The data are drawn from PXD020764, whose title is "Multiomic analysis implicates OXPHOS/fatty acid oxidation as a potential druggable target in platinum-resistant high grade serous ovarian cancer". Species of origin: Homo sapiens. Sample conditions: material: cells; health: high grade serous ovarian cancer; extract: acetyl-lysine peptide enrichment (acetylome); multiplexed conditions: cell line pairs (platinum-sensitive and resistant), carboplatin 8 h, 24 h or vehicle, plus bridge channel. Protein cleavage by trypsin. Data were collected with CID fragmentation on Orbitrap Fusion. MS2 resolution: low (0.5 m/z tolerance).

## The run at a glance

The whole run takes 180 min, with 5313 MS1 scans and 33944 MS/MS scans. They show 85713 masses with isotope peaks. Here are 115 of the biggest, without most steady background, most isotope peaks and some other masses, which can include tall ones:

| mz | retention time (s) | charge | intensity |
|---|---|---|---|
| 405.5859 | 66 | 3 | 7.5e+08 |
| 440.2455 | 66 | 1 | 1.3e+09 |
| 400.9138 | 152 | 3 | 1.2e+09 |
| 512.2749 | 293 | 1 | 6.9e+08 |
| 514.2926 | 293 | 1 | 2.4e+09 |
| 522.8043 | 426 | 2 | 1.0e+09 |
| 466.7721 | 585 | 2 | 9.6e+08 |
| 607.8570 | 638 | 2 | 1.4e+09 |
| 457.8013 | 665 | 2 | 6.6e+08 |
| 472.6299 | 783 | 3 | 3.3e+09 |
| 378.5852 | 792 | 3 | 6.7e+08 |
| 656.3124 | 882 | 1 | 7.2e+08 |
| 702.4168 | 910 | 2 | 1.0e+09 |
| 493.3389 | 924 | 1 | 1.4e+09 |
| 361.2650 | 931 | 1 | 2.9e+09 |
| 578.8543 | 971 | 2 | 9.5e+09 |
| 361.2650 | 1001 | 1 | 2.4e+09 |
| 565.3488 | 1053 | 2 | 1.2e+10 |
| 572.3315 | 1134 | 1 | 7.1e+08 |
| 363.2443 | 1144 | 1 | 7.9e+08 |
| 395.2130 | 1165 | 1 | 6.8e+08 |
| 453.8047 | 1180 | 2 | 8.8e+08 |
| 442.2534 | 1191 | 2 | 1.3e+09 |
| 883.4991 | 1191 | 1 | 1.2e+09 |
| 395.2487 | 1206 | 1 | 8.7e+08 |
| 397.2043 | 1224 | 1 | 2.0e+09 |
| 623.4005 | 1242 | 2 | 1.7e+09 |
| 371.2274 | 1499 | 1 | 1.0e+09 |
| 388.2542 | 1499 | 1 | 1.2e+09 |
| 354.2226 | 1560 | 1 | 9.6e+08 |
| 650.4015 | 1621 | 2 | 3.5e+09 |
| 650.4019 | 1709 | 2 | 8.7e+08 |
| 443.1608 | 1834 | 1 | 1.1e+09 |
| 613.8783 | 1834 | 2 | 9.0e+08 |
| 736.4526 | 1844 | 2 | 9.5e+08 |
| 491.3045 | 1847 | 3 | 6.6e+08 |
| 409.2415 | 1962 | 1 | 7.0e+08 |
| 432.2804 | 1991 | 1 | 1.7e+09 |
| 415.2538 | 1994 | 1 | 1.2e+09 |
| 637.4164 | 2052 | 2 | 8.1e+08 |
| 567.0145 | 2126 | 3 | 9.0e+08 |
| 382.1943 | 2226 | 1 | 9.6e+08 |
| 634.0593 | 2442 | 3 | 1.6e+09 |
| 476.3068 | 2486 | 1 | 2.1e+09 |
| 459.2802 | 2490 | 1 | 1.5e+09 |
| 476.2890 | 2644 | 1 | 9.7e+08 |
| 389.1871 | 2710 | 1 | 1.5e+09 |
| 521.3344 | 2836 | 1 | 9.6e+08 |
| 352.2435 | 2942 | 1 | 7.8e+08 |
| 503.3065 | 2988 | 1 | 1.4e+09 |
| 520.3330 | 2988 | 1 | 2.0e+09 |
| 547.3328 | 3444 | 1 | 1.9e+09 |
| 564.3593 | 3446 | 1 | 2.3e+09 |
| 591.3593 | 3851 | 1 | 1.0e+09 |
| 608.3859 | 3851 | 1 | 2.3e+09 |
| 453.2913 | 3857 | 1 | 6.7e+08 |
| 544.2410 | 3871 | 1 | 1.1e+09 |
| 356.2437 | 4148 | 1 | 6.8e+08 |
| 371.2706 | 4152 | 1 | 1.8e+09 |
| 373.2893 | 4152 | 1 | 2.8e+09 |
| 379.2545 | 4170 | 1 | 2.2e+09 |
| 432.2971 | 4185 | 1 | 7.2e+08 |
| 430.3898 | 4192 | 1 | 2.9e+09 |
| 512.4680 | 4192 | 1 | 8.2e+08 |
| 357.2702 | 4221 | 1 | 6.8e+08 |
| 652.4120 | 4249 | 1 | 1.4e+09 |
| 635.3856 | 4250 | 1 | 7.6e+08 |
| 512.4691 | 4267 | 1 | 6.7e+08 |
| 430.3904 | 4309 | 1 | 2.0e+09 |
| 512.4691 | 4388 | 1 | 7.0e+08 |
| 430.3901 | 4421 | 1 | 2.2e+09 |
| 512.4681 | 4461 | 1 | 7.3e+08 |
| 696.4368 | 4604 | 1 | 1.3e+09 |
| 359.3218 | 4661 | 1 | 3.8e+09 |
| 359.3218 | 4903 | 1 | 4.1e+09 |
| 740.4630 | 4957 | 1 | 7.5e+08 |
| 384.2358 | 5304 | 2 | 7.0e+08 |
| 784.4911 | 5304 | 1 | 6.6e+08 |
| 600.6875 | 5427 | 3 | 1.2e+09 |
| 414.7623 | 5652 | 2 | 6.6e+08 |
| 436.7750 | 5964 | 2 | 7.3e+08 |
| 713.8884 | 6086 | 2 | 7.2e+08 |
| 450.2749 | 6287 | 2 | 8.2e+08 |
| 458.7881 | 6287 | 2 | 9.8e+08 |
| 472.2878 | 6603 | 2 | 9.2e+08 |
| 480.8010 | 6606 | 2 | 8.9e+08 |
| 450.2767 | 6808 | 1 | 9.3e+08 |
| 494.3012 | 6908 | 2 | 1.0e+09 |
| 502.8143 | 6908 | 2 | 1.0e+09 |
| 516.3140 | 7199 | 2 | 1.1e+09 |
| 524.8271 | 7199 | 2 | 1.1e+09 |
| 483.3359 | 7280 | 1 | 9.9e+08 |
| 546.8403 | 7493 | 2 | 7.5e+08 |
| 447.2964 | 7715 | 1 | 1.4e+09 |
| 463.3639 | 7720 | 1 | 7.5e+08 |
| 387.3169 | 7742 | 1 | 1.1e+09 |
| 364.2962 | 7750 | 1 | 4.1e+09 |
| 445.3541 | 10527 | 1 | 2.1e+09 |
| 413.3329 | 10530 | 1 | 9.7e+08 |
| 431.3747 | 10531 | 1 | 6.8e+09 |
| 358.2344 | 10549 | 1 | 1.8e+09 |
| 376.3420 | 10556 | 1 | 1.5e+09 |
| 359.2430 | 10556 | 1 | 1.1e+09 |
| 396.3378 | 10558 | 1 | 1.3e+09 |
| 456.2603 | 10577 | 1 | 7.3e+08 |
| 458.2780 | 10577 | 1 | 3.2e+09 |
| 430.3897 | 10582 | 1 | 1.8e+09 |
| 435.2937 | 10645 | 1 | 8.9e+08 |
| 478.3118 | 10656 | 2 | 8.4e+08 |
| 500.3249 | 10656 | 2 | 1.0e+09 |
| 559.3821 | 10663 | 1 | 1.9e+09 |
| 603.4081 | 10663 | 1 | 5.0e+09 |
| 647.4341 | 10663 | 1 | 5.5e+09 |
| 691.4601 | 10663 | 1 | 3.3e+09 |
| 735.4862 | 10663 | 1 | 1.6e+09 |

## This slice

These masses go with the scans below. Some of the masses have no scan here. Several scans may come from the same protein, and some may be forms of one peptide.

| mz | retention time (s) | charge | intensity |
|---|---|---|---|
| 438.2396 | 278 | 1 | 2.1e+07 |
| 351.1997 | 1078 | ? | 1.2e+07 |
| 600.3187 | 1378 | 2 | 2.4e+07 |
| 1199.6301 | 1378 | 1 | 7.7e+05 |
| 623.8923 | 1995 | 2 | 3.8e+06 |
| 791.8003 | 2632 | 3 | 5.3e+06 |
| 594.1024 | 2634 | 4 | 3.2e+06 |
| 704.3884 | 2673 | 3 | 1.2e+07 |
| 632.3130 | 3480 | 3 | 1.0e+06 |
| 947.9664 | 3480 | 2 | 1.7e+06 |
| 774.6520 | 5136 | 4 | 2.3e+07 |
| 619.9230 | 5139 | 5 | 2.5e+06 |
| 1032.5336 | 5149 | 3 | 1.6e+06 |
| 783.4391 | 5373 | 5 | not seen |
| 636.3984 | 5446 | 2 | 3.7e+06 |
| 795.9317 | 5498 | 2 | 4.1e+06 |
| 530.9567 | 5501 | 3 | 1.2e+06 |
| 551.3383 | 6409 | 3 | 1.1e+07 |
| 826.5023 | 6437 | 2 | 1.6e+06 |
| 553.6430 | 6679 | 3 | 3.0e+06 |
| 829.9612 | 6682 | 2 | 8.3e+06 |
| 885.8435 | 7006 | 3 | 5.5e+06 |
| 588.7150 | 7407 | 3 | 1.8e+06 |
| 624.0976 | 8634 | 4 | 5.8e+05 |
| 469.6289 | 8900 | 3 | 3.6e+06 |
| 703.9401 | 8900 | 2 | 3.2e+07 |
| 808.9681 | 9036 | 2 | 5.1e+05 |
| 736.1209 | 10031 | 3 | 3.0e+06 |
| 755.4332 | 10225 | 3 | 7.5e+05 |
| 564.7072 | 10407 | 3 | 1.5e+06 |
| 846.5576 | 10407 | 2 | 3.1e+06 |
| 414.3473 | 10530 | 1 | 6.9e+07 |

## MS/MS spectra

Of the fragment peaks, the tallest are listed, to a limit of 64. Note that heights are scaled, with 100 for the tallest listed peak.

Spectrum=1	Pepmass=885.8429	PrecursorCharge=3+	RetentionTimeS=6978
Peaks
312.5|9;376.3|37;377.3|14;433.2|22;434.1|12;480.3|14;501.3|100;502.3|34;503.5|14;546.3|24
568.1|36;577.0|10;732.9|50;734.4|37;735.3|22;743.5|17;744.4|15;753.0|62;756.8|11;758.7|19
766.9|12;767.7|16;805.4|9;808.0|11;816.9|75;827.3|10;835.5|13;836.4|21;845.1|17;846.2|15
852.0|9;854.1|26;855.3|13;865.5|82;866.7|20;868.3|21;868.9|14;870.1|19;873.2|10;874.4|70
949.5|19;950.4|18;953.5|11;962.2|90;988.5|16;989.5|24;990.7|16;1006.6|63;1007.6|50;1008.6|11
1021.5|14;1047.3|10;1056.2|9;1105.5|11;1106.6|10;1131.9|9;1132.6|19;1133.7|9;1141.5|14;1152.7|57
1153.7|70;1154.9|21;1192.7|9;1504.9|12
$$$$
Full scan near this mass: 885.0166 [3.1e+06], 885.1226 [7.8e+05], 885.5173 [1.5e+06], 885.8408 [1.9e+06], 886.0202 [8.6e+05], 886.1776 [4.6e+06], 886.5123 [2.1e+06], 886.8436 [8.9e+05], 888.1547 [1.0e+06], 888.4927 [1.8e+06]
Sequence: (tmt)-TAVPPGLSSLPLTSVGNTGMK(ac)K(tmt) - confident, 99%
Ions assigned: 501.3 b3, 865.5 b7, 1006.6 y7, 1152.7 b10, 1007.6 y7 isotope, 732.9 b13 2+, 734.4 y4, 376.3 y1, 502.3 b3 isotope, 854.1 b16 2+, 989.5 y7-NH3, 546.3 y2, 735.3 y4 isotope, 949.5 y6, 743.5 y12-H2O 2+, 845.1 b16-H2O 2+, 988.5 y7-H2O, 990.7 y7-NH3 isotope, 1021.5 b9-H2O, 835.5 y5, 766.9 b14-H2O 2+, 1105.5 y8, 1192.7 y9

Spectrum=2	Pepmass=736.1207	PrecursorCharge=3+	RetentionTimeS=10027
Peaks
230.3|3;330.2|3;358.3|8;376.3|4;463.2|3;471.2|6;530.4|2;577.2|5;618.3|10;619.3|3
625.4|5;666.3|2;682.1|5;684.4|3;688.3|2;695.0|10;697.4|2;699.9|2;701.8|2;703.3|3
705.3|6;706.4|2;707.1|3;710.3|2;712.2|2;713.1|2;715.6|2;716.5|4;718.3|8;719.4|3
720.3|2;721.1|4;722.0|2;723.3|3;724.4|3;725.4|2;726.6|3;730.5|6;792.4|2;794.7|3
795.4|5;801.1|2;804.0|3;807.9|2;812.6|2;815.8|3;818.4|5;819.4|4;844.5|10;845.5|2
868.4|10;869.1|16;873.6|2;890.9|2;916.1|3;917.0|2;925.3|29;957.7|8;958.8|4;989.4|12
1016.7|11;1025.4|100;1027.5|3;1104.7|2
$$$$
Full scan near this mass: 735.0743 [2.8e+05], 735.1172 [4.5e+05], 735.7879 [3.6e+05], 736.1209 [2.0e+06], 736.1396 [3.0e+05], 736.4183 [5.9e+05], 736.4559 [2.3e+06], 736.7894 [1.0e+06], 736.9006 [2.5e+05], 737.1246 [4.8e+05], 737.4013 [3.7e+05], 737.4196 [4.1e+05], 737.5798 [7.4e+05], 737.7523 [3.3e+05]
Sequence: (tmt)-QIFILLFQRLQNSK(tmt) - confident, 99%
Ions assigned: 925.3 y13 2+, 618.3 b3, 868.4 y12 2+, 695.0 b9 2+, 844.5 b5, 358.3 b1 or y1-H2O, 957.7 b6, 705.3 y4, 471.2 b2, 818.4 y5, 577.2 y3, 625.4 y8 2+, 376.3 y1, 958.8 b6 isotope, 463.2 y2, 619.3 b3 isotope, 330.2 a1, 845.5 b5 isotope, 706.4 y4 isotope, 1104.7 b7

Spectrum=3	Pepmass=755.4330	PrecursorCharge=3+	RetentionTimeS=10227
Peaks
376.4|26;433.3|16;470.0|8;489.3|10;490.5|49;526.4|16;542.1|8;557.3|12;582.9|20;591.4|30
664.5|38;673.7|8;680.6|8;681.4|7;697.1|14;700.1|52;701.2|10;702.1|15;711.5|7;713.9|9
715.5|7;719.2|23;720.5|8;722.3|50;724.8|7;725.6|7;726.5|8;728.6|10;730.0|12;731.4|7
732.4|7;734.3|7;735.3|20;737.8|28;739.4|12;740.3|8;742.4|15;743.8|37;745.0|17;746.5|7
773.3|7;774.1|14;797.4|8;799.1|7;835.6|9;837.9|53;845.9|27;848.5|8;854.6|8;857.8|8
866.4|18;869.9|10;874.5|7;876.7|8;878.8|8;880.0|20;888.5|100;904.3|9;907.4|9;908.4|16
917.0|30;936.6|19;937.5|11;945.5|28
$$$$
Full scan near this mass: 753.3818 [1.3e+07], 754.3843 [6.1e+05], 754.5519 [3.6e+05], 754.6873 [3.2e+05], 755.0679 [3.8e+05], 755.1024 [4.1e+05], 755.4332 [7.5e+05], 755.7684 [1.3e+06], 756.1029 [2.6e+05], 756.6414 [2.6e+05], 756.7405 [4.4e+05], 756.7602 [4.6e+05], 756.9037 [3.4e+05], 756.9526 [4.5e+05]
Sequence: (tmt)-HPFIVDLIYAFQTGGK(tmt) - confident, 99%
Ions assigned: 837.9 b12 2+, 700.1 b10 2+, 490.5 y3, 917.0 b14 2+, 591.4 y4, 376.4 y1, 582.9 b8 2+, 866.4 y6, 433.3 y2, 526.4 b7 2+, 848.5 y6-H2O

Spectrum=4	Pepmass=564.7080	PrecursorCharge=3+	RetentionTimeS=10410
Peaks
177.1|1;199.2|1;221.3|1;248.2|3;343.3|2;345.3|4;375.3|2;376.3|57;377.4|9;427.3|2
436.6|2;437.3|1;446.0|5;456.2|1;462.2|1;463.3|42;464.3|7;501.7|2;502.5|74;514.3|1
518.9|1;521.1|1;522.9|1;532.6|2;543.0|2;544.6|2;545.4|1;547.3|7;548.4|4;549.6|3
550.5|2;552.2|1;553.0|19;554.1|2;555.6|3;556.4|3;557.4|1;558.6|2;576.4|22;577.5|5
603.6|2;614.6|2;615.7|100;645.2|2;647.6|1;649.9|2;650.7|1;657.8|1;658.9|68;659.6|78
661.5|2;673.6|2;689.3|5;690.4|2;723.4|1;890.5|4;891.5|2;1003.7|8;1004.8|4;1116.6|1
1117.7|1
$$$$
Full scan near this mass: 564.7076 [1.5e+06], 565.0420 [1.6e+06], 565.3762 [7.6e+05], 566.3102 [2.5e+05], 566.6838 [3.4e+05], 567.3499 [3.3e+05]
Sequence: (tmt)-ILFSSLILISK(tmt) - confident, 99%
Ions assigned: 615.7 b9 2+, 502.5 b7 2+, 658.9 b10 2+, 376.3 y1, 463.3 y2, 576.4 y3, 377.4 y1 isotope, 1003.7 b7, 464.3 y2 isotope, 689.3 y4, 446.0 b6 2+, 577.5 y3 isotope, 345.3 y4 2+, 890.5 b6, 1004.8 b7 isotope, 603.6 b3, 891.5 b6 isotope

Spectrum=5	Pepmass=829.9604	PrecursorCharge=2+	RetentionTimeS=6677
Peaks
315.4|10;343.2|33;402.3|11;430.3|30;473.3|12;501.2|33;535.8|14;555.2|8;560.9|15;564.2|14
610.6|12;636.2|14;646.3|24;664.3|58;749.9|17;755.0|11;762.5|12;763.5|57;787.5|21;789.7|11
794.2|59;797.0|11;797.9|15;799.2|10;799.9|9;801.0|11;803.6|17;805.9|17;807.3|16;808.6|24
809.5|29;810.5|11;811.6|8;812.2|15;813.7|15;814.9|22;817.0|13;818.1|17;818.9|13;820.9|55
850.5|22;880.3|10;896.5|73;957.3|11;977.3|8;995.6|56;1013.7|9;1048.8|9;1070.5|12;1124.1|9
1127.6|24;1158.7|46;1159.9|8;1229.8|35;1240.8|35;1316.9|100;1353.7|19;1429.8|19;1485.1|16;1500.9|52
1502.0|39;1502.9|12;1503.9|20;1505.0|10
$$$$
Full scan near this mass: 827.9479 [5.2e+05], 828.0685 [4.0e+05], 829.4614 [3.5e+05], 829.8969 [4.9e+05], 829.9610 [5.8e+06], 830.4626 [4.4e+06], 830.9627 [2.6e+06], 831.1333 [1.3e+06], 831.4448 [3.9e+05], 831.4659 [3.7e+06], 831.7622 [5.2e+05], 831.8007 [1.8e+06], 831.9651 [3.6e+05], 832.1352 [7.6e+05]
Sequence: (tmt)-LSAYVSYGGLLMR - confident, 99%
Ions assigned: 1316.9 y12, 896.5 y8, 664.3 b4, 763.5 b5, 995.6 y9, 820.9 parent-H2O 2+, 1158.7 y10, 1240.8 b10, 1229.8 y11, 501.2 b3, 343.2 b1, 430.3 b2, 809.5 y7, 646.3 y6 or b4-H2O, 1127.6 b9, 850.5 b6, 1353.7 b11, 1070.5 b8, 473.3 a3, 810.5 y7 isotope, 402.3 a2 or y3-NH3, 315.4 a1, 1013.7 b7, 1159.9 y10 isotope

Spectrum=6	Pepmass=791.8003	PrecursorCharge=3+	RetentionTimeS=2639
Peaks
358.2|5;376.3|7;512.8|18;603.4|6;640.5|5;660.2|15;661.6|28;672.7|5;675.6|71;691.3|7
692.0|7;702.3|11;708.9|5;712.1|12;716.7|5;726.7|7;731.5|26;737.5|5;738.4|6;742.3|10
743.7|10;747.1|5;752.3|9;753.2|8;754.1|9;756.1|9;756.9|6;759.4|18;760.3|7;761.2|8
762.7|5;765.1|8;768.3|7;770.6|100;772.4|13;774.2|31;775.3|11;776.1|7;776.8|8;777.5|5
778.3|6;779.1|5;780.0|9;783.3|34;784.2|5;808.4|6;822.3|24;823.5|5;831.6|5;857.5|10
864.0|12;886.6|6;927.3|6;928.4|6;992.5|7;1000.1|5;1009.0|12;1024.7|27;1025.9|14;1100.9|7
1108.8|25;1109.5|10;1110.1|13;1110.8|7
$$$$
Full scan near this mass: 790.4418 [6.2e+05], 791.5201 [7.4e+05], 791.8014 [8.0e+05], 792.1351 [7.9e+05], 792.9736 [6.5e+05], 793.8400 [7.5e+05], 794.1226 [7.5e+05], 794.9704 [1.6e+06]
Sequence: (tmt)-QFGQSSQK(tmt)PPVAGGK(ac)K(tmt) - confident, 99%
Ions assigned: 675.6 b8 2+, 1024.7 y8, 731.5 y5, 822.3 b11 2+, 759.4 b5-H2O, 512.8 y8 2+, 660.2 y4, 772.4 b10 2+, 1009.0 y15 2+, 857.5 b12 2+, 691.3 y9 2+, 992.5 b7, 376.3 y1, 603.4 y3

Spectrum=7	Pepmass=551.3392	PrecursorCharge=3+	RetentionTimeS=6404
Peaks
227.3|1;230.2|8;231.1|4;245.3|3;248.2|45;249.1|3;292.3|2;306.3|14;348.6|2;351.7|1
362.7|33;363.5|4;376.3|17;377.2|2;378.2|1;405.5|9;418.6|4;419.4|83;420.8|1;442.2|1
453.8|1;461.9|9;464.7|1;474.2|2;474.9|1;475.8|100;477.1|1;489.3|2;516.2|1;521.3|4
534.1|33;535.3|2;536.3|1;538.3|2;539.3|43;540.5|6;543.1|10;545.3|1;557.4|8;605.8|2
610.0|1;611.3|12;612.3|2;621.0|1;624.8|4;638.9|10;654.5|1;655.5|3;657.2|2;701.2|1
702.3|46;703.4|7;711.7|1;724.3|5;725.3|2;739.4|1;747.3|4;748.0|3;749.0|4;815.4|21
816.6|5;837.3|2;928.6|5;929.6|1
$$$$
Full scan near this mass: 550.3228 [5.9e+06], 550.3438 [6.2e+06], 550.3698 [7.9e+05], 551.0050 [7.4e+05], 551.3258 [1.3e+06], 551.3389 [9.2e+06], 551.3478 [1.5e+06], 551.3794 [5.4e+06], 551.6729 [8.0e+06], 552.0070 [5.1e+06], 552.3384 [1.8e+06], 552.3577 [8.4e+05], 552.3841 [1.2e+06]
Sequence: (tmt)-MIHILLYYK(tmt) - confident, 99%
Ions assigned: 475.8 b6 2+, 419.4 b5 2+, 702.3 y3, 539.3 y2, 362.7 b4 2+, 815.4 y4, 376.3 y1, 306.3 b3 2+, 611.3 b3, 638.9 b8 2+, 557.4 b7 2+, 703.4 y3 isotope, 540.5 y2 isotope, 724.3 b4, 928.6 y5, 816.6 y4 isotope, 474.2 b2, 612.3 b3 isotope, 725.3 b4 isotope, 377.2 y1 isotope, 929.6 y5 isotope

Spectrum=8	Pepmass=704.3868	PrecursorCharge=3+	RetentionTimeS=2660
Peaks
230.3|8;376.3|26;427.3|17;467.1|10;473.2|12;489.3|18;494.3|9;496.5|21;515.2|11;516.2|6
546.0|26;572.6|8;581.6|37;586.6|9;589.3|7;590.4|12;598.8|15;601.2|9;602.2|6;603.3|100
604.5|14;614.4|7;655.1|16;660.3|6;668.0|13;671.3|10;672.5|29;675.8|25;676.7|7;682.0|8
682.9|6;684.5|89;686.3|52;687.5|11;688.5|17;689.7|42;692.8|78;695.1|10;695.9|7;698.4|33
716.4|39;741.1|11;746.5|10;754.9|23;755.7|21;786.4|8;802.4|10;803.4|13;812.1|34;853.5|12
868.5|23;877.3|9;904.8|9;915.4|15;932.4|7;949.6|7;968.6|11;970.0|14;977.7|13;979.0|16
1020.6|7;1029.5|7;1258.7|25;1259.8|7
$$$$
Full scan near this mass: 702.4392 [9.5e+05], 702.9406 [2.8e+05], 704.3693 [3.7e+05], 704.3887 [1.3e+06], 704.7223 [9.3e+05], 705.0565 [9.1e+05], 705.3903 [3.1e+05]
Sequence: (tmt)-EGVK(ac)TENNDHINLK(tmt) - confident, 99%
Ions assigned: 603.3 y3, 689.7 b10-H2O 2+ or b10-NH3 2+, 716.4 y4, 812.1 b12 2+, 376.3 y1, 754.9 b11 2+, 868.5 b13 2+, 489.3 y2, 427.3 y5 2+, 915.4 b6, 598.8 y8 2+, 604.5 y3 isotope, 853.5 y5, 968.6 y6, 515.2 b3 or b7 2+, 877.3 y13 2+, 786.4 b5, 572.6 b8 2+, 1029.5 b7

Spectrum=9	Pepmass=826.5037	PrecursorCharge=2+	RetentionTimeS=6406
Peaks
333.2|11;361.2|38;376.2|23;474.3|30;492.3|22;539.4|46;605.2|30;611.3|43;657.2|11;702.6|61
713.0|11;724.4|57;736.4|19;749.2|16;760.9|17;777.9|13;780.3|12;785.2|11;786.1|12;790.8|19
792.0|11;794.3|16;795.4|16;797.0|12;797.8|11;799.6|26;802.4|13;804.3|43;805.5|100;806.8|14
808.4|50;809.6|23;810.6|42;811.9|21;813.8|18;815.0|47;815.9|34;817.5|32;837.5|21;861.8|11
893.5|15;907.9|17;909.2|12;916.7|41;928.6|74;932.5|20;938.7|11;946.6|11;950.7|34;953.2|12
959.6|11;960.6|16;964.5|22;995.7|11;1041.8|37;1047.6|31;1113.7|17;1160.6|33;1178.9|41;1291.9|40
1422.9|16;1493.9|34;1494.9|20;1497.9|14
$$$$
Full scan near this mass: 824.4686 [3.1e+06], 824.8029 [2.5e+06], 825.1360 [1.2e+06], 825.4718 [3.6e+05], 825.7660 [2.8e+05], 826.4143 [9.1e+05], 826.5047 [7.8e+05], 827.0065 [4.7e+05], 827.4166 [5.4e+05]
Same neutral mass as scan 7, at another charge and at about the same time. Shared peaks include that scan's b2, b3, b4, y1, y2, y3 and y5.
Sequence: (tmt)-MIHILLYYK(tmt) - confident, 99%
Ions assigned: 928.6 y5, 702.6 y3, 724.4 b4, 539.4 y2, 611.3 b3, 1178.9 y7, 1291.9 y8, 361.2 b1, 1041.8 y6, 950.7 b6, 817.5 parent-H2O 2+, 474.3 b2, 376.2 y1, 837.5 b5, 932.5 b6-H2O, 1113.7 b7, 333.2 a1

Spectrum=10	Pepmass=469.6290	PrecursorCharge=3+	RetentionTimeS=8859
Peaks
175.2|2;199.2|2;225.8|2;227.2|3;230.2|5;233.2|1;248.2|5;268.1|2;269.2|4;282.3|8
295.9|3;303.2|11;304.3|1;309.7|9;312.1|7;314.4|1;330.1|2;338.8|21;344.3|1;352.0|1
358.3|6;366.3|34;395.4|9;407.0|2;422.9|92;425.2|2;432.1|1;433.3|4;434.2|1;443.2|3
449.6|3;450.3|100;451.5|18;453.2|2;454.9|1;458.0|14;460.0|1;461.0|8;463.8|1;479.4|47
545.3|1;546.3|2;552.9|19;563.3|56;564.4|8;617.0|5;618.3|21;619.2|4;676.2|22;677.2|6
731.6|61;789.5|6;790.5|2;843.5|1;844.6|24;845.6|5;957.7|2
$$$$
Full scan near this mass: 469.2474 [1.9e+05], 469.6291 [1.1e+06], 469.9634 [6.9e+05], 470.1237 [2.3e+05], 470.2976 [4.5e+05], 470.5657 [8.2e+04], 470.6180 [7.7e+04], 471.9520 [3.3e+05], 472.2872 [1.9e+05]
Relative to scan 2, the neutral mass is about 799.48 Da lighter. Recurring here: scan 2's b3, b5 and b6.
Sequence: (tmt)-QIFILLFQR - confident, 99%
Ions assigned: 450.3 y3, 422.9 b5 2+, 731.6 b4, 563.3 y4, 479.4 b6 2+, 366.3 b4 2+, 844.6 b5, 338.8 y5 2+, 618.3 b3, 552.9 b7 2+, 303.2 y2, 395.4 y6 2+, 309.7 b3 2+, 282.3 y4 2+, 564.4 y4 isotope, 358.3 b1, 789.5 y6, 845.6 b5 isotope, 617.0 b8 2+, 433.3 y3-NH3, 619.2 b3 isotope, 957.7 b6, 790.5 y6 isotope, 434.2 y3-NH3 isotope

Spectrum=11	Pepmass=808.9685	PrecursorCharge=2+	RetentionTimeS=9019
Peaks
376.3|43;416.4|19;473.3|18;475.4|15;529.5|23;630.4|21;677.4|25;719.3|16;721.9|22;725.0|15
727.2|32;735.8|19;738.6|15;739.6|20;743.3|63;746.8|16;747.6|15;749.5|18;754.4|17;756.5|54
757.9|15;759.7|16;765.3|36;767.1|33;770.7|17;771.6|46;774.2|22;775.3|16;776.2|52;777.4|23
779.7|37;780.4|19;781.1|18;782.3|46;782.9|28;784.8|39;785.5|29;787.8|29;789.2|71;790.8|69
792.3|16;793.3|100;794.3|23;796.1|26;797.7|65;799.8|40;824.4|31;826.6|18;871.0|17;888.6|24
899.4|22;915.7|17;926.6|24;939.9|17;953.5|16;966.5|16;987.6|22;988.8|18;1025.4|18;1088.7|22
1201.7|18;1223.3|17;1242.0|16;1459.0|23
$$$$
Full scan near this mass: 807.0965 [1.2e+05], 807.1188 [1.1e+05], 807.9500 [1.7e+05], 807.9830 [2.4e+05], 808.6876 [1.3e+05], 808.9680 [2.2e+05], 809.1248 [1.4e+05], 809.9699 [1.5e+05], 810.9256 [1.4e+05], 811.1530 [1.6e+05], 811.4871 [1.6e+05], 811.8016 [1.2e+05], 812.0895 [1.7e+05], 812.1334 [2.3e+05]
Sequence: (tmt)-WLTYFMAVK(tmt) - confident, 99%
Ions assigned: 793.3 b4, 376.3 y1, 799.8 parent-H2O 2+, 824.4 y5, 677.4 y4, 529.5 b2 or y3-NH3, 794.3 b4 isotope, 987.6 y6, 1088.7 y7, 630.4 b3, 416.4 b1, 1201.7 y8, 475.4 y2

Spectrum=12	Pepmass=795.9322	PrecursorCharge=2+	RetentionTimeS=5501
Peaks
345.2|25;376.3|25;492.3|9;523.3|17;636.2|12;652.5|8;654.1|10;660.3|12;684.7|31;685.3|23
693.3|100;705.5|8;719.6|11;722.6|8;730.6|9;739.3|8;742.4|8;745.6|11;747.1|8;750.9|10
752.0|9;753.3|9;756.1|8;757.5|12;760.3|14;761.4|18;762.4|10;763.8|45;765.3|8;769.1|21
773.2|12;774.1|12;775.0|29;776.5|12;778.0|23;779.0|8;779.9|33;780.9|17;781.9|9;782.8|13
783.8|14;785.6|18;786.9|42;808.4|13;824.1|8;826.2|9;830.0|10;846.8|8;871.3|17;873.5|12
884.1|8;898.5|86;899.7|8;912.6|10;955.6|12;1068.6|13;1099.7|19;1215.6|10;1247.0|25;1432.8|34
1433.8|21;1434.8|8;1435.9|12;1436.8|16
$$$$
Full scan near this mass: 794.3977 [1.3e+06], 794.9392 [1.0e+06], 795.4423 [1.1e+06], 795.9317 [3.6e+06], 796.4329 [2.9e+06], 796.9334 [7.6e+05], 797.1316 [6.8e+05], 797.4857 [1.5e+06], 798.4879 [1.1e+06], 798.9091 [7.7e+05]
Sequence: (tmt)-DFGSFDK(ac)FK(tmt) - confident, 99%
Ions assigned: 693.3 y3, 898.5 b6, 786.9 parent-H2O 2+, 345.2 b1, 376.3 y1, 1099.7 y7, 523.3 y2, 808.4 y4, 1068.6 b7, 636.2 b4, 955.6 y5, 1215.6 b8, 492.3 b2, 765.3 b5-H2O

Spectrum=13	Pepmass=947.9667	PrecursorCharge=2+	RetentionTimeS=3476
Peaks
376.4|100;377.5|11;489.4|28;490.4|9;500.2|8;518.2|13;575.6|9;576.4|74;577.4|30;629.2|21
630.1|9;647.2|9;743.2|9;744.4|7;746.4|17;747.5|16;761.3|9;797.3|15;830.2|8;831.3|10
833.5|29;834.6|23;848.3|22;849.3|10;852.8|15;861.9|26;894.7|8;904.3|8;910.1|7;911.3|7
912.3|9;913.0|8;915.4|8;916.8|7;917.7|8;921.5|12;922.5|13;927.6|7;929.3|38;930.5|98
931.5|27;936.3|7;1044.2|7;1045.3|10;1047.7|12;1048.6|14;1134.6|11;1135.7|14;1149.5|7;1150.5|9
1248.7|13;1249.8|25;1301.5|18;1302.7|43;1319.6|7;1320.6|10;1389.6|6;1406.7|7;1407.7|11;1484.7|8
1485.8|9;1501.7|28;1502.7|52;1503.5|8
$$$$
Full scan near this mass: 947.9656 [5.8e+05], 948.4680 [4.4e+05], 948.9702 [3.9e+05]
Sequence: (ac)-MENTENSVDSK(ac)SIK(tmt) - confident, 99%
Ions assigned: 376.4 y1, 930.5 y6-H2O, 576.4 y3, 1502.7 b13-NH3, 929.3 b8-H2O, 577.4 y3 isotope, 833.5 y5, 1501.7 b13-H2O, 489.4 y2, 861.9 y13 2+, 848.3 b7, 629.2 b5-H2O, 1301.5 b11-H2O, 746.4 y4, 1248.7 y9, 518.2 b4, 1047.7 y7, 377.5 y1 isotope, 1134.6 y8, 831.3 b7-NH3, 1045.3 b9-NH3, 849.3 b7 isotope, 490.4 y2 isotope, 761.3 b6, 647.2 b5, 743.2 b6-H2O, 500.2 b4-H2O, 830.2 b7-H2O, 1149.5 b10, 1406.7 b12, 1319.6 b11, 1389.6 b12-NH3

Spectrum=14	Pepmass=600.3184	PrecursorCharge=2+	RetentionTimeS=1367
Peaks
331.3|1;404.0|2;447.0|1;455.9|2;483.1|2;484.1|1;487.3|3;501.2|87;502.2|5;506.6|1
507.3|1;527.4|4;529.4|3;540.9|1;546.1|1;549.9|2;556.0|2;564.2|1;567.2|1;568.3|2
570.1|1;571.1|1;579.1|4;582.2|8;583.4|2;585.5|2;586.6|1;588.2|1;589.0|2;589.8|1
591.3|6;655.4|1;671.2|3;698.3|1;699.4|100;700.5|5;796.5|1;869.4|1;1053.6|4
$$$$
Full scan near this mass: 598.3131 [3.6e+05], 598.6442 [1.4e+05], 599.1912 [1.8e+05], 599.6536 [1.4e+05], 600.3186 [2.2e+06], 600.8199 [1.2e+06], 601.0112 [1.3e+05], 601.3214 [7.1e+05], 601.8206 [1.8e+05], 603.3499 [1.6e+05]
Sequence: (tmt)-TPTK(ac)PPC(cam)Q - confident, 99%
Ions assigned: 699.4 b4, 501.2 y4, 591.3 parent-H2O 2+, 502.2 y4 isotope, 700.5 b4 isotope, 1053.6 b7, 527.4 b7 2+, 529.4 b3, 671.2 y5

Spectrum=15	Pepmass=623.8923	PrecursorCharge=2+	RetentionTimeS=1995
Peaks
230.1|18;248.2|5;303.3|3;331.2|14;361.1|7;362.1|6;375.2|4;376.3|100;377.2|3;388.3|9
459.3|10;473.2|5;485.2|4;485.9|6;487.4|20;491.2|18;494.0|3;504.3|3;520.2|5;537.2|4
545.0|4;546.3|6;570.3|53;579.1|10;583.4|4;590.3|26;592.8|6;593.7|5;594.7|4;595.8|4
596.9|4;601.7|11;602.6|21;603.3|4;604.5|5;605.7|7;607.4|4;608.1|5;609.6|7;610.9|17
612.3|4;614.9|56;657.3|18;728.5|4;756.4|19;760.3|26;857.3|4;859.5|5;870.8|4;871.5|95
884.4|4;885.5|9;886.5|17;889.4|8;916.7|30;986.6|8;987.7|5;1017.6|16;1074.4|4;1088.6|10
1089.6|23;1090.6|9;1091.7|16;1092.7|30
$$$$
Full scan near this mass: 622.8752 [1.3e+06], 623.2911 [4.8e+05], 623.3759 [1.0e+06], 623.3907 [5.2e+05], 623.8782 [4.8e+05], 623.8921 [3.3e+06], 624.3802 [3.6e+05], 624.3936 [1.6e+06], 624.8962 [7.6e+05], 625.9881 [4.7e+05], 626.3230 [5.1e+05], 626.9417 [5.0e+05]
Sequence: (tmt)-TGVK(ac)VDK(tmt) - confident, 99%
Ions assigned: 376.3 y1, 871.5 b6, 614.9 parent-H2O 2+, 916.7 y6, 590.3 y3, 760.3 y4, 487.4 b3, 756.4 b5, 657.3 b4, 491.2 y2, 331.2 b1, 459.3 a3, 388.3 b2, 859.5 y5, 473.2 y2-H2O, 728.5 a5, 303.3 a1, 377.2 y1 isotope

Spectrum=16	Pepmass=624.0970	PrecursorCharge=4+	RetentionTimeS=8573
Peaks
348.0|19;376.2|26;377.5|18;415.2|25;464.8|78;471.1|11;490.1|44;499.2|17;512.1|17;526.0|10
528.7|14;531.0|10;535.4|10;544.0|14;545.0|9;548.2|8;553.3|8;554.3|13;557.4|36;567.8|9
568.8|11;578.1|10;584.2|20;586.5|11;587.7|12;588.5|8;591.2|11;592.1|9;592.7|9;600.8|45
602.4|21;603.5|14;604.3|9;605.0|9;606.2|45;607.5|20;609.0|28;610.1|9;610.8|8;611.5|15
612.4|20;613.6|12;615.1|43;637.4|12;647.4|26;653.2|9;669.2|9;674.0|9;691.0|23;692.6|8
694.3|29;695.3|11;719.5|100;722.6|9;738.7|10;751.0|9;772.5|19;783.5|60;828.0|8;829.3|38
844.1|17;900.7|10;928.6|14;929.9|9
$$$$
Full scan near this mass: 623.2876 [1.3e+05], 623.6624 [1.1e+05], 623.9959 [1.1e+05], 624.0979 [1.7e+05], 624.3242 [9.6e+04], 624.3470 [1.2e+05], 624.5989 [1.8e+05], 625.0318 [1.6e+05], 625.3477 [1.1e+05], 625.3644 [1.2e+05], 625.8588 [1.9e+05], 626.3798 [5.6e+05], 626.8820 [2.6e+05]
Sequence: (tmt)-LTAASVGVQGSGWGWLGFNK(tmt) - confident, 99%
Ions assigned: 719.5 y11 2+, 464.8 b8 2+, 783.5 y12 2+, 600.8 b11 2+, 490.1 y2, 829.3 b7, 557.4 b10 2+, 694.3 y4, 376.2 y1, 691.0 y10 2+, 772.5 b6, 928.6 b8, 637.4 y3, 695.3 y4 isotope, 751.0 b14 2+

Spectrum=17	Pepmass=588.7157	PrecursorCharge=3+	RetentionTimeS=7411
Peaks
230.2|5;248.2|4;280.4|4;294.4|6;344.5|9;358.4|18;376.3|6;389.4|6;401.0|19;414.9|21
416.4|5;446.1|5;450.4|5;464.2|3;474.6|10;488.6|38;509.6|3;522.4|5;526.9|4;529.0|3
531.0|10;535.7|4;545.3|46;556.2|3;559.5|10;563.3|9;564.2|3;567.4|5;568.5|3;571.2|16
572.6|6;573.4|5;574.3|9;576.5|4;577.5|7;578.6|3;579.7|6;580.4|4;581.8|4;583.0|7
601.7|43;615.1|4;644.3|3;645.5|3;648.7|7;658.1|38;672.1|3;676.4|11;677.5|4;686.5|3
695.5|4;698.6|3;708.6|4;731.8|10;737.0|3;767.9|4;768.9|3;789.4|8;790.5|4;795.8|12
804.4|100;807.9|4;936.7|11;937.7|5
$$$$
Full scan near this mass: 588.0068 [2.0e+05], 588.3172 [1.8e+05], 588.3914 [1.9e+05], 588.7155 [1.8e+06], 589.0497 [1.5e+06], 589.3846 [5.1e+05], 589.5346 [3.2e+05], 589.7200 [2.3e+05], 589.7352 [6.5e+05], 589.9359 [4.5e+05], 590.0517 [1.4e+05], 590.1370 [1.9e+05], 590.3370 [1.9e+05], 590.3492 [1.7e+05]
Compared with scan 10, this peptide measures about 357.26 Da heavier. The peaks in common include that scan's y4 and y6. Shifted by that mass, divided by the ion's charge: that scan's b3 2+ to 488.6 (b4 2+ here), b5 2+ to 601.7 (b6 2+ here), b6 2+ to 658.1 (b7 2+ here), b7 2+ to 731.8 (b8 2+ here), b8 2+ to 795.8 (b9 2+ here).
Sequence: (tmt)-K(tmt)QIFILLFQR - confident, 99%
Ions assigned: 545.3 b5 2+ or y4-H2O, 601.7 b6 2+, 658.1 b7 2+, 488.6 b4 2+, 414.9 b3 2+, 358.4 b2 2+, 795.8 b9 2+, 676.4 y5, 936.7 y7, 731.8 b8 2+, 559.5 a1, 563.3 y4, 789.4 y6, 937.7 y7 isotope, 677.5 y5 isotope, 790.5 y6 isotope, 564.2 y4 isotope

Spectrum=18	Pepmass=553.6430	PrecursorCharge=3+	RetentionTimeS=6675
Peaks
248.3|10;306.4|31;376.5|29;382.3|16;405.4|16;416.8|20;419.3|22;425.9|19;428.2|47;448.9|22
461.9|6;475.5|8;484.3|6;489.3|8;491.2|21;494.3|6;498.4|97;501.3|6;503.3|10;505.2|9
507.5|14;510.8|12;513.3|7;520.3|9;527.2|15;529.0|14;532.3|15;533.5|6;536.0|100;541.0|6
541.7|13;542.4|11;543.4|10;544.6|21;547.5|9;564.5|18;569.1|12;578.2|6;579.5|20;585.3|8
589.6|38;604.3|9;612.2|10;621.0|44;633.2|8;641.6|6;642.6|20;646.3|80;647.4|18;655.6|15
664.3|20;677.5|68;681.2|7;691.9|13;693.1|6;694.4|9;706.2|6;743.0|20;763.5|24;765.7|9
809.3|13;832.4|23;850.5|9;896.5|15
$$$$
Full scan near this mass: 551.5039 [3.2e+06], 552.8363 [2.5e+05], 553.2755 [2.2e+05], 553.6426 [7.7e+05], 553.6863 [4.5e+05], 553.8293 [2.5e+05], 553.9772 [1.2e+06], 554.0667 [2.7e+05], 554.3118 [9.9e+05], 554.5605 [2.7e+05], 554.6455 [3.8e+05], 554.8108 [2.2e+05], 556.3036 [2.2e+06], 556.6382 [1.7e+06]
The same neutral mass as scan 5, in a different charge state and at about the same time. The peaks in common include that scan's b3, b4, b5, b6, y7 and y8.
Sequence: (tmt)-LSAYVSYGGLLMR - confident, 99%
Ions assigned: 536.0 b8 2+, 498.4 y9 2+, 646.3 y6, 677.5 b11 2+, 621.0 b10 2+, 589.6 y5, 306.4 y2, 763.5 b5, 448.9 y8 2+, 419.3 y3, 664.3 b4, 743.0 b12 2+, 425.9 b6 2+, 647.4 y6 isotope, 564.5 b9 2+, 405.4 y7 2+, 896.5 y8, 532.3 y4, 507.5 b7 2+, 809.3 y7, 850.5 b6, 501.3 b3, 533.5 y4 isotope

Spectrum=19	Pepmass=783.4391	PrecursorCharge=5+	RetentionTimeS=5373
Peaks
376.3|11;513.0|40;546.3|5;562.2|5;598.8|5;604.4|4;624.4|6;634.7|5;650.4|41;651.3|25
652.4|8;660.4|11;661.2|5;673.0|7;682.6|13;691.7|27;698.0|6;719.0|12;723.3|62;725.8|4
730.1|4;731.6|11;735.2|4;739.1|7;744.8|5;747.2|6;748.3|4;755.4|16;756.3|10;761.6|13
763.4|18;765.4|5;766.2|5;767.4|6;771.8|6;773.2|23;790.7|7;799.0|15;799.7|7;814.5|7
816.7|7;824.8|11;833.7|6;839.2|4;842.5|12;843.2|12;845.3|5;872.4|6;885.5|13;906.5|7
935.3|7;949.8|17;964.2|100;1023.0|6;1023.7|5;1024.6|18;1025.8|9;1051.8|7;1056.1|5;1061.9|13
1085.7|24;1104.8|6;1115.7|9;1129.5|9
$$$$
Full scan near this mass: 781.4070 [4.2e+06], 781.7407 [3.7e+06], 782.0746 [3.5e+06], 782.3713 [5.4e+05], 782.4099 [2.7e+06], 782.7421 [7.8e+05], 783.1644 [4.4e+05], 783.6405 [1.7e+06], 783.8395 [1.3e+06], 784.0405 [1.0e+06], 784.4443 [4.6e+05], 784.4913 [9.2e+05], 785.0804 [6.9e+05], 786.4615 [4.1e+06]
Against scan 6, this peptide measures about 1539.78 Da heavier. The peaks in common include that scan's y1, y4, y8, y8 2+ and y9 2+.
Sequence: (tmt)-C(cam)FNPPPK(tmt)PEPFQFGQSSQK(tmt)PPVAGGK(ac)K(tmt) - confident, 99%
Ions assigned: 964.2 b19 3+, 650.4 b7 2+, 513.0 y8 2+, 691.7 y9 2+, 763.4 b9 2+, 1024.6 y8, 949.8 b12 2+, 799.0 y11 2+, 1061.9 b22 3+, 885.5 b11 2+, 842.5 y12 2+, 376.3 y1, 660.4 y4, 1025.8 y8 isotope, 1115.7 b15 2+, 935.3 y14 2+, 1051.8 b14 2+, 906.5 y13 2+, 1023.0 b13 2+, 661.2 y4 isotope, 546.3 y2

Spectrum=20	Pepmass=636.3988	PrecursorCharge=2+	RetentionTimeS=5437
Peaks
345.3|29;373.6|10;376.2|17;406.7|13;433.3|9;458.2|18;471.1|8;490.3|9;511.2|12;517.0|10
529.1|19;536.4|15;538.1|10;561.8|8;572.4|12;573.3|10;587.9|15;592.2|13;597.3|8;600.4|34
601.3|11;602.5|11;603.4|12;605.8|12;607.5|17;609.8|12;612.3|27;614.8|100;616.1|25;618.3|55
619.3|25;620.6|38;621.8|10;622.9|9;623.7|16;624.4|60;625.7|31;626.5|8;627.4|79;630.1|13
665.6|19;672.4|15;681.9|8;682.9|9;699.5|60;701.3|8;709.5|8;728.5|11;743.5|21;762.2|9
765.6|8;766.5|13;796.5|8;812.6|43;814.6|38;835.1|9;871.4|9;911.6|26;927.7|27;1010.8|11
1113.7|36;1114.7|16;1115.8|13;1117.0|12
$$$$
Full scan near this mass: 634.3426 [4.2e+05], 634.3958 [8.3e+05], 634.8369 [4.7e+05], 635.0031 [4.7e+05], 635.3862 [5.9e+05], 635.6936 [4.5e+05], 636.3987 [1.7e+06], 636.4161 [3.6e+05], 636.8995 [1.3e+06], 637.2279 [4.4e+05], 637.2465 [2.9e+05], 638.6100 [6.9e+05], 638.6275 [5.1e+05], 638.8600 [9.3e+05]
Sequence: (tmt)-DLAAVLVVSR - confident, 99%
Ions assigned: 627.4 parent-H2O 2+, 699.5 b5, 812.6 b6, 814.6 y8, 600.4 b4, 345.3 b1, 927.7 y9, 911.6 b7, 743.5 y7, 458.2 b2, 672.4 y6, 511.2 b3-H2O, 572.4 a4, 601.3 b4 isotope, 1010.8 b8, 796.5 y8-H2O

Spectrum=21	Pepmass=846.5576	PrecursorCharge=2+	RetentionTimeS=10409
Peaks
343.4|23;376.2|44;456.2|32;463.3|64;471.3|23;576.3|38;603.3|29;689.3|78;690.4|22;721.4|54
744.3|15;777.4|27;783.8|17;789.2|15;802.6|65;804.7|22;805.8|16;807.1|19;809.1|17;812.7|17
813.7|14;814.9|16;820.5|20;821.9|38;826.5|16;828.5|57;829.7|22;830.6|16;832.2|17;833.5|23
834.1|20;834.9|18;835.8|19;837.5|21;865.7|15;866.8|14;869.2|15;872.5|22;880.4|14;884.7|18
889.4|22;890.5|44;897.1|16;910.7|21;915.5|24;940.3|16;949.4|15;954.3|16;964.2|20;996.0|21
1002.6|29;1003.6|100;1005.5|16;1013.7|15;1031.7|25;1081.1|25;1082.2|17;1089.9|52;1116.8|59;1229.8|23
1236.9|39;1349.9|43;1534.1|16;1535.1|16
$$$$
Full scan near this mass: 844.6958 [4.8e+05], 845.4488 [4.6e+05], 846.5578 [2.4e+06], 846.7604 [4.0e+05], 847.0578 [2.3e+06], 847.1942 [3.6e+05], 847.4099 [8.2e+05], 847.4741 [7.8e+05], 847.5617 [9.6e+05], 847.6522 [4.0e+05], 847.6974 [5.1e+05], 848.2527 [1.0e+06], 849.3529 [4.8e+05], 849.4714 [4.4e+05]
Same neutral mass as scan 4, at another charge and at about the same time. The peaks in common include scan 4's b3, b6, b7, y1, y2, y3 and y4.
Sequence: (tmt)-ILFSSLILISK(tmt) - confident, 99%
Ions assigned: 1003.6 b7, 689.3 y4, 802.6 y5, 463.3 y2, 1116.8 b8, 1089.9 y8, 890.5 b6, 376.2 y1, 1349.9 y10, 1236.9 y9, 576.3 y3, 456.2 b2, 603.3 b3, 1002.6 y7, 777.4 b5, 915.5 y6, 343.4 b1, 1229.8 b9, 872.5 b6-H2O, 837.5 parent-H2O 2+

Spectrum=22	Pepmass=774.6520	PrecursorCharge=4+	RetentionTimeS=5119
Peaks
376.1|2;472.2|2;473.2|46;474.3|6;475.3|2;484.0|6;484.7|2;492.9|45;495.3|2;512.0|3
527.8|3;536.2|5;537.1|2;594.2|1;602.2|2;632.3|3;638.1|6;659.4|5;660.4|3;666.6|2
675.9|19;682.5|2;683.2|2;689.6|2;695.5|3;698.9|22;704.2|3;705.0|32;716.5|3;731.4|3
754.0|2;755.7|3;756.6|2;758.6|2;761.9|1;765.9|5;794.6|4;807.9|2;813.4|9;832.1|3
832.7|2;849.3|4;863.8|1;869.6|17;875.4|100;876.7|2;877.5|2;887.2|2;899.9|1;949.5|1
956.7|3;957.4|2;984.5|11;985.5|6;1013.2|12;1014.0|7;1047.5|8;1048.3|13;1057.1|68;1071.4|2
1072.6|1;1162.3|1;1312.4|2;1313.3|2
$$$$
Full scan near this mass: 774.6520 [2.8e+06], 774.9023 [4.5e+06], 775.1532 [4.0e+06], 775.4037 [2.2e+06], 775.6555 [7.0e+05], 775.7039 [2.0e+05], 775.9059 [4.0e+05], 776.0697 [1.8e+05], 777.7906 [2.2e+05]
Sequence: (tmt)-FNGGGHINHSIFWTNLSPNGGGEPK(tmt) - confident, 99%
Ions assigned: 875.4 b23 3+, 473.2 y2, 492.9 y8 2+, 705.0 b17 3+, 698.9 b17-H2O 3+, 675.9 b16 3+, 1013.2 b16 2+, 984.5 y8, 813.4 b21 3+, 1047.5 b17-H2O 2+, 985.5 y8 isotope, 536.2 y9 2+, 659.4 y4, 716.5 y5, 956.7 b15 2+, 376.1 y1, 1071.4 y9, 682.5 b11 2+

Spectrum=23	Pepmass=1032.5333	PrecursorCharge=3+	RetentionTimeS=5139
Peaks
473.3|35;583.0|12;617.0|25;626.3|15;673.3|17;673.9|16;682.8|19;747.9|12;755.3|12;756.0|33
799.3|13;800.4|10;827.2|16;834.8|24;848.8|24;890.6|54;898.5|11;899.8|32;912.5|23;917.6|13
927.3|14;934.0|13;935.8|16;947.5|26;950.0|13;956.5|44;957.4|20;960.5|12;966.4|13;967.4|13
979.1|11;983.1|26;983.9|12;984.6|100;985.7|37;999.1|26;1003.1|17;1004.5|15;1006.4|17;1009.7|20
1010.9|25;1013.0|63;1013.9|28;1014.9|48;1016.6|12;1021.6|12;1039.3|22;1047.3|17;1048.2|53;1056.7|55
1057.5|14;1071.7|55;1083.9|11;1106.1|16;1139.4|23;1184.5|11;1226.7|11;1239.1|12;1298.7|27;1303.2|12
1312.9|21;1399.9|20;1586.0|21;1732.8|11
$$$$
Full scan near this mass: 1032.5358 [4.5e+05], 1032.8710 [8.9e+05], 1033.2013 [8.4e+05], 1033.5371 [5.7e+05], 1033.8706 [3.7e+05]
Same neutral mass as scan 22, in a different charge state and at about the same time. Recurring here: that scan's b15 2+, b16 2+, y2, y8 and y9.
Sequence: (tmt)-FNGGGHINHSIFWTNLSPNGGGEPK(tmt) - confident, 99%
Ions assigned: 984.6 y8, 1013.0 b16 2+, 1056.7 b17 2+, 1071.7 y9, 890.6 b14-H2O 2+, 956.5 b15 2+, 985.7 y8 isotope, 473.3 y2, 756.0 b12 2+, 899.8 b14 2+, 1298.7 y11, 947.5 b15-H2O 2+, 848.8 b13 2+, 912.5 b7, 1586.0 y13, 1399.9 y12, 799.3 b6, 1303.2 y23 2+ or b23-H2O 2+, 1184.5 y10, 1732.8 y14

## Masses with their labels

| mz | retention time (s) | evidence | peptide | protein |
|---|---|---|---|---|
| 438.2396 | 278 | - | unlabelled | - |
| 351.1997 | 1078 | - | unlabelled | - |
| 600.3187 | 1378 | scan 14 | (tmt)-TPTK(ac)PPC(cam)Q | EP400 |
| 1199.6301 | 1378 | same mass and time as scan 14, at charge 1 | (tmt)-TPTK(ac)PPC(cam)Q | EP400 |
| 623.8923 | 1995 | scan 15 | (tmt)-TGVK(ac)VDK(tmt) | ARHGDIB |
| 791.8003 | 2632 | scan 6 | (tmt)-QFGQSSQK(tmt)PPVAGGK(ac)K(tmt) | PHAX |
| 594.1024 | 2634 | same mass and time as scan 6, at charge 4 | (tmt)-QFGQSSQK(tmt)PPVAGGK(ac)K(tmt) | PHAX |
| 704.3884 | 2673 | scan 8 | (tmt)-EGVK(ac)TENNDHINLK(tmt) | SUMO2 |
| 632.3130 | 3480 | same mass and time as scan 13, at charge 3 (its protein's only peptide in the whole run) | (ac)-MENTENSVDSK(ac)SIK(tmt) | CASP3 (rests on one peptide) |
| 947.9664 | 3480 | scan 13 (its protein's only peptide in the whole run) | (ac)-MENTENSVDSK(ac)SIK(tmt) | CASP3 (rests on one peptide) |
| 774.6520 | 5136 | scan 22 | (tmt)-FNGGGHINHSIFWTNLSPNGGGEPK(tmt) | SOD2 |
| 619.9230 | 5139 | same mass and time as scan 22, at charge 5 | (tmt)-FNGGGHINHSIFWTNLSPNGGGEPK(tmt) | SOD2 |
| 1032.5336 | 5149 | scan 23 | (tmt)-FNGGGHINHSIFWTNLSPNGGGEPK(tmt) | SOD2 |
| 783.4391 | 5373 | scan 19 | (tmt)-C(cam)FNPPPK(tmt)PEPFQFGQSSQK(tmt)PPVAGGK(ac)K(tmt) | PHAX |
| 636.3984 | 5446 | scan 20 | (tmt)-DLAAVLVVSR | NLRP2 |
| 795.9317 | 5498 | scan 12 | (tmt)-DFGSFDK(ac)FK(tmt) | SOD2 |
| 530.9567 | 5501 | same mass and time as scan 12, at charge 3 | (tmt)-DFGSFDK(ac)FK(tmt) | SOD2 |
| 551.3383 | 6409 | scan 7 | (tmt)-MIHILLYYK(tmt) | PSMD10 |
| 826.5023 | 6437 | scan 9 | (tmt)-MIHILLYYK(tmt) | PSMD10 |
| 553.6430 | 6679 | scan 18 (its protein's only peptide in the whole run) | (tmt)-LSAYVSYGGLLMR | POLR2H (rests on one peptide) |
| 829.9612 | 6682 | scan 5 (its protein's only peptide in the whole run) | (tmt)-LSAYVSYGGLLMR | POLR2H (rests on one peptide) |
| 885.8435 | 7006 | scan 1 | (tmt)-TAVPPGLSSLPLTSVGNTGMK(ac)K(tmt) | EP400 (or a close relative) |
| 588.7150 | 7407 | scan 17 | (tmt)-K(tmt)QIFILLFQR | CSE1L |
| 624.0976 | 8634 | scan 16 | (tmt)-LTAASVGVQGSGWGWLGFNK(tmt) | SOD2 |
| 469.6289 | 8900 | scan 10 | (tmt)-QIFILLFQR | CSE1L |
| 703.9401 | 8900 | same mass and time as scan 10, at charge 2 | (tmt)-QIFILLFQR | CSE1L |
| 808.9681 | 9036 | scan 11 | (tmt)-WLTYFMAVK(tmt) | DHX30 |
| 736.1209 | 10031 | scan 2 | (tmt)-QIFILLFQRLQNSK(tmt) | CSE1L |
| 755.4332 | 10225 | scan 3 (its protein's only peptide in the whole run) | (tmt)-HPFIVDLIYAFQTGGK(tmt) | RPS6KB1 (rests on one peptide) |
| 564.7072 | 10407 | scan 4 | (tmt)-ILFSSLILISK(tmt) | CSE1L |
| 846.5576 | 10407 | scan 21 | (tmt)-ILFSSLILISK(tmt) | CSE1L |
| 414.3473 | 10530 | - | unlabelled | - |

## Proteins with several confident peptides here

- Scans 1 and 14: 2 peptides of E1A-binding protein p400 (EP400, Q96L91). These scans cover residues 325-346 and 3152-3159 of its 3159 residues. 1 of the peptides could also come from a close relative.
- Scans 2, 4, 10, 17 and 21: 4 peptides of Exportin-2 (CSE1L, P55060). These scans cover residues 207-217 and 768-782 of its 971 residues.
- Scans 6 and 19: 2 peptides of Phosphorylated adapter RNA export protein (PHAX, Q9H814). These scans cover residues 87-113 of its 394 residues.
- Scans 12, 16, 22 and 23: 3 peptides of Superoxide dismutase [Mn], mitochondrial (SOD2, P04179). These scans cover residues 90-114, 124-132 and 135-154 of its 222 residues.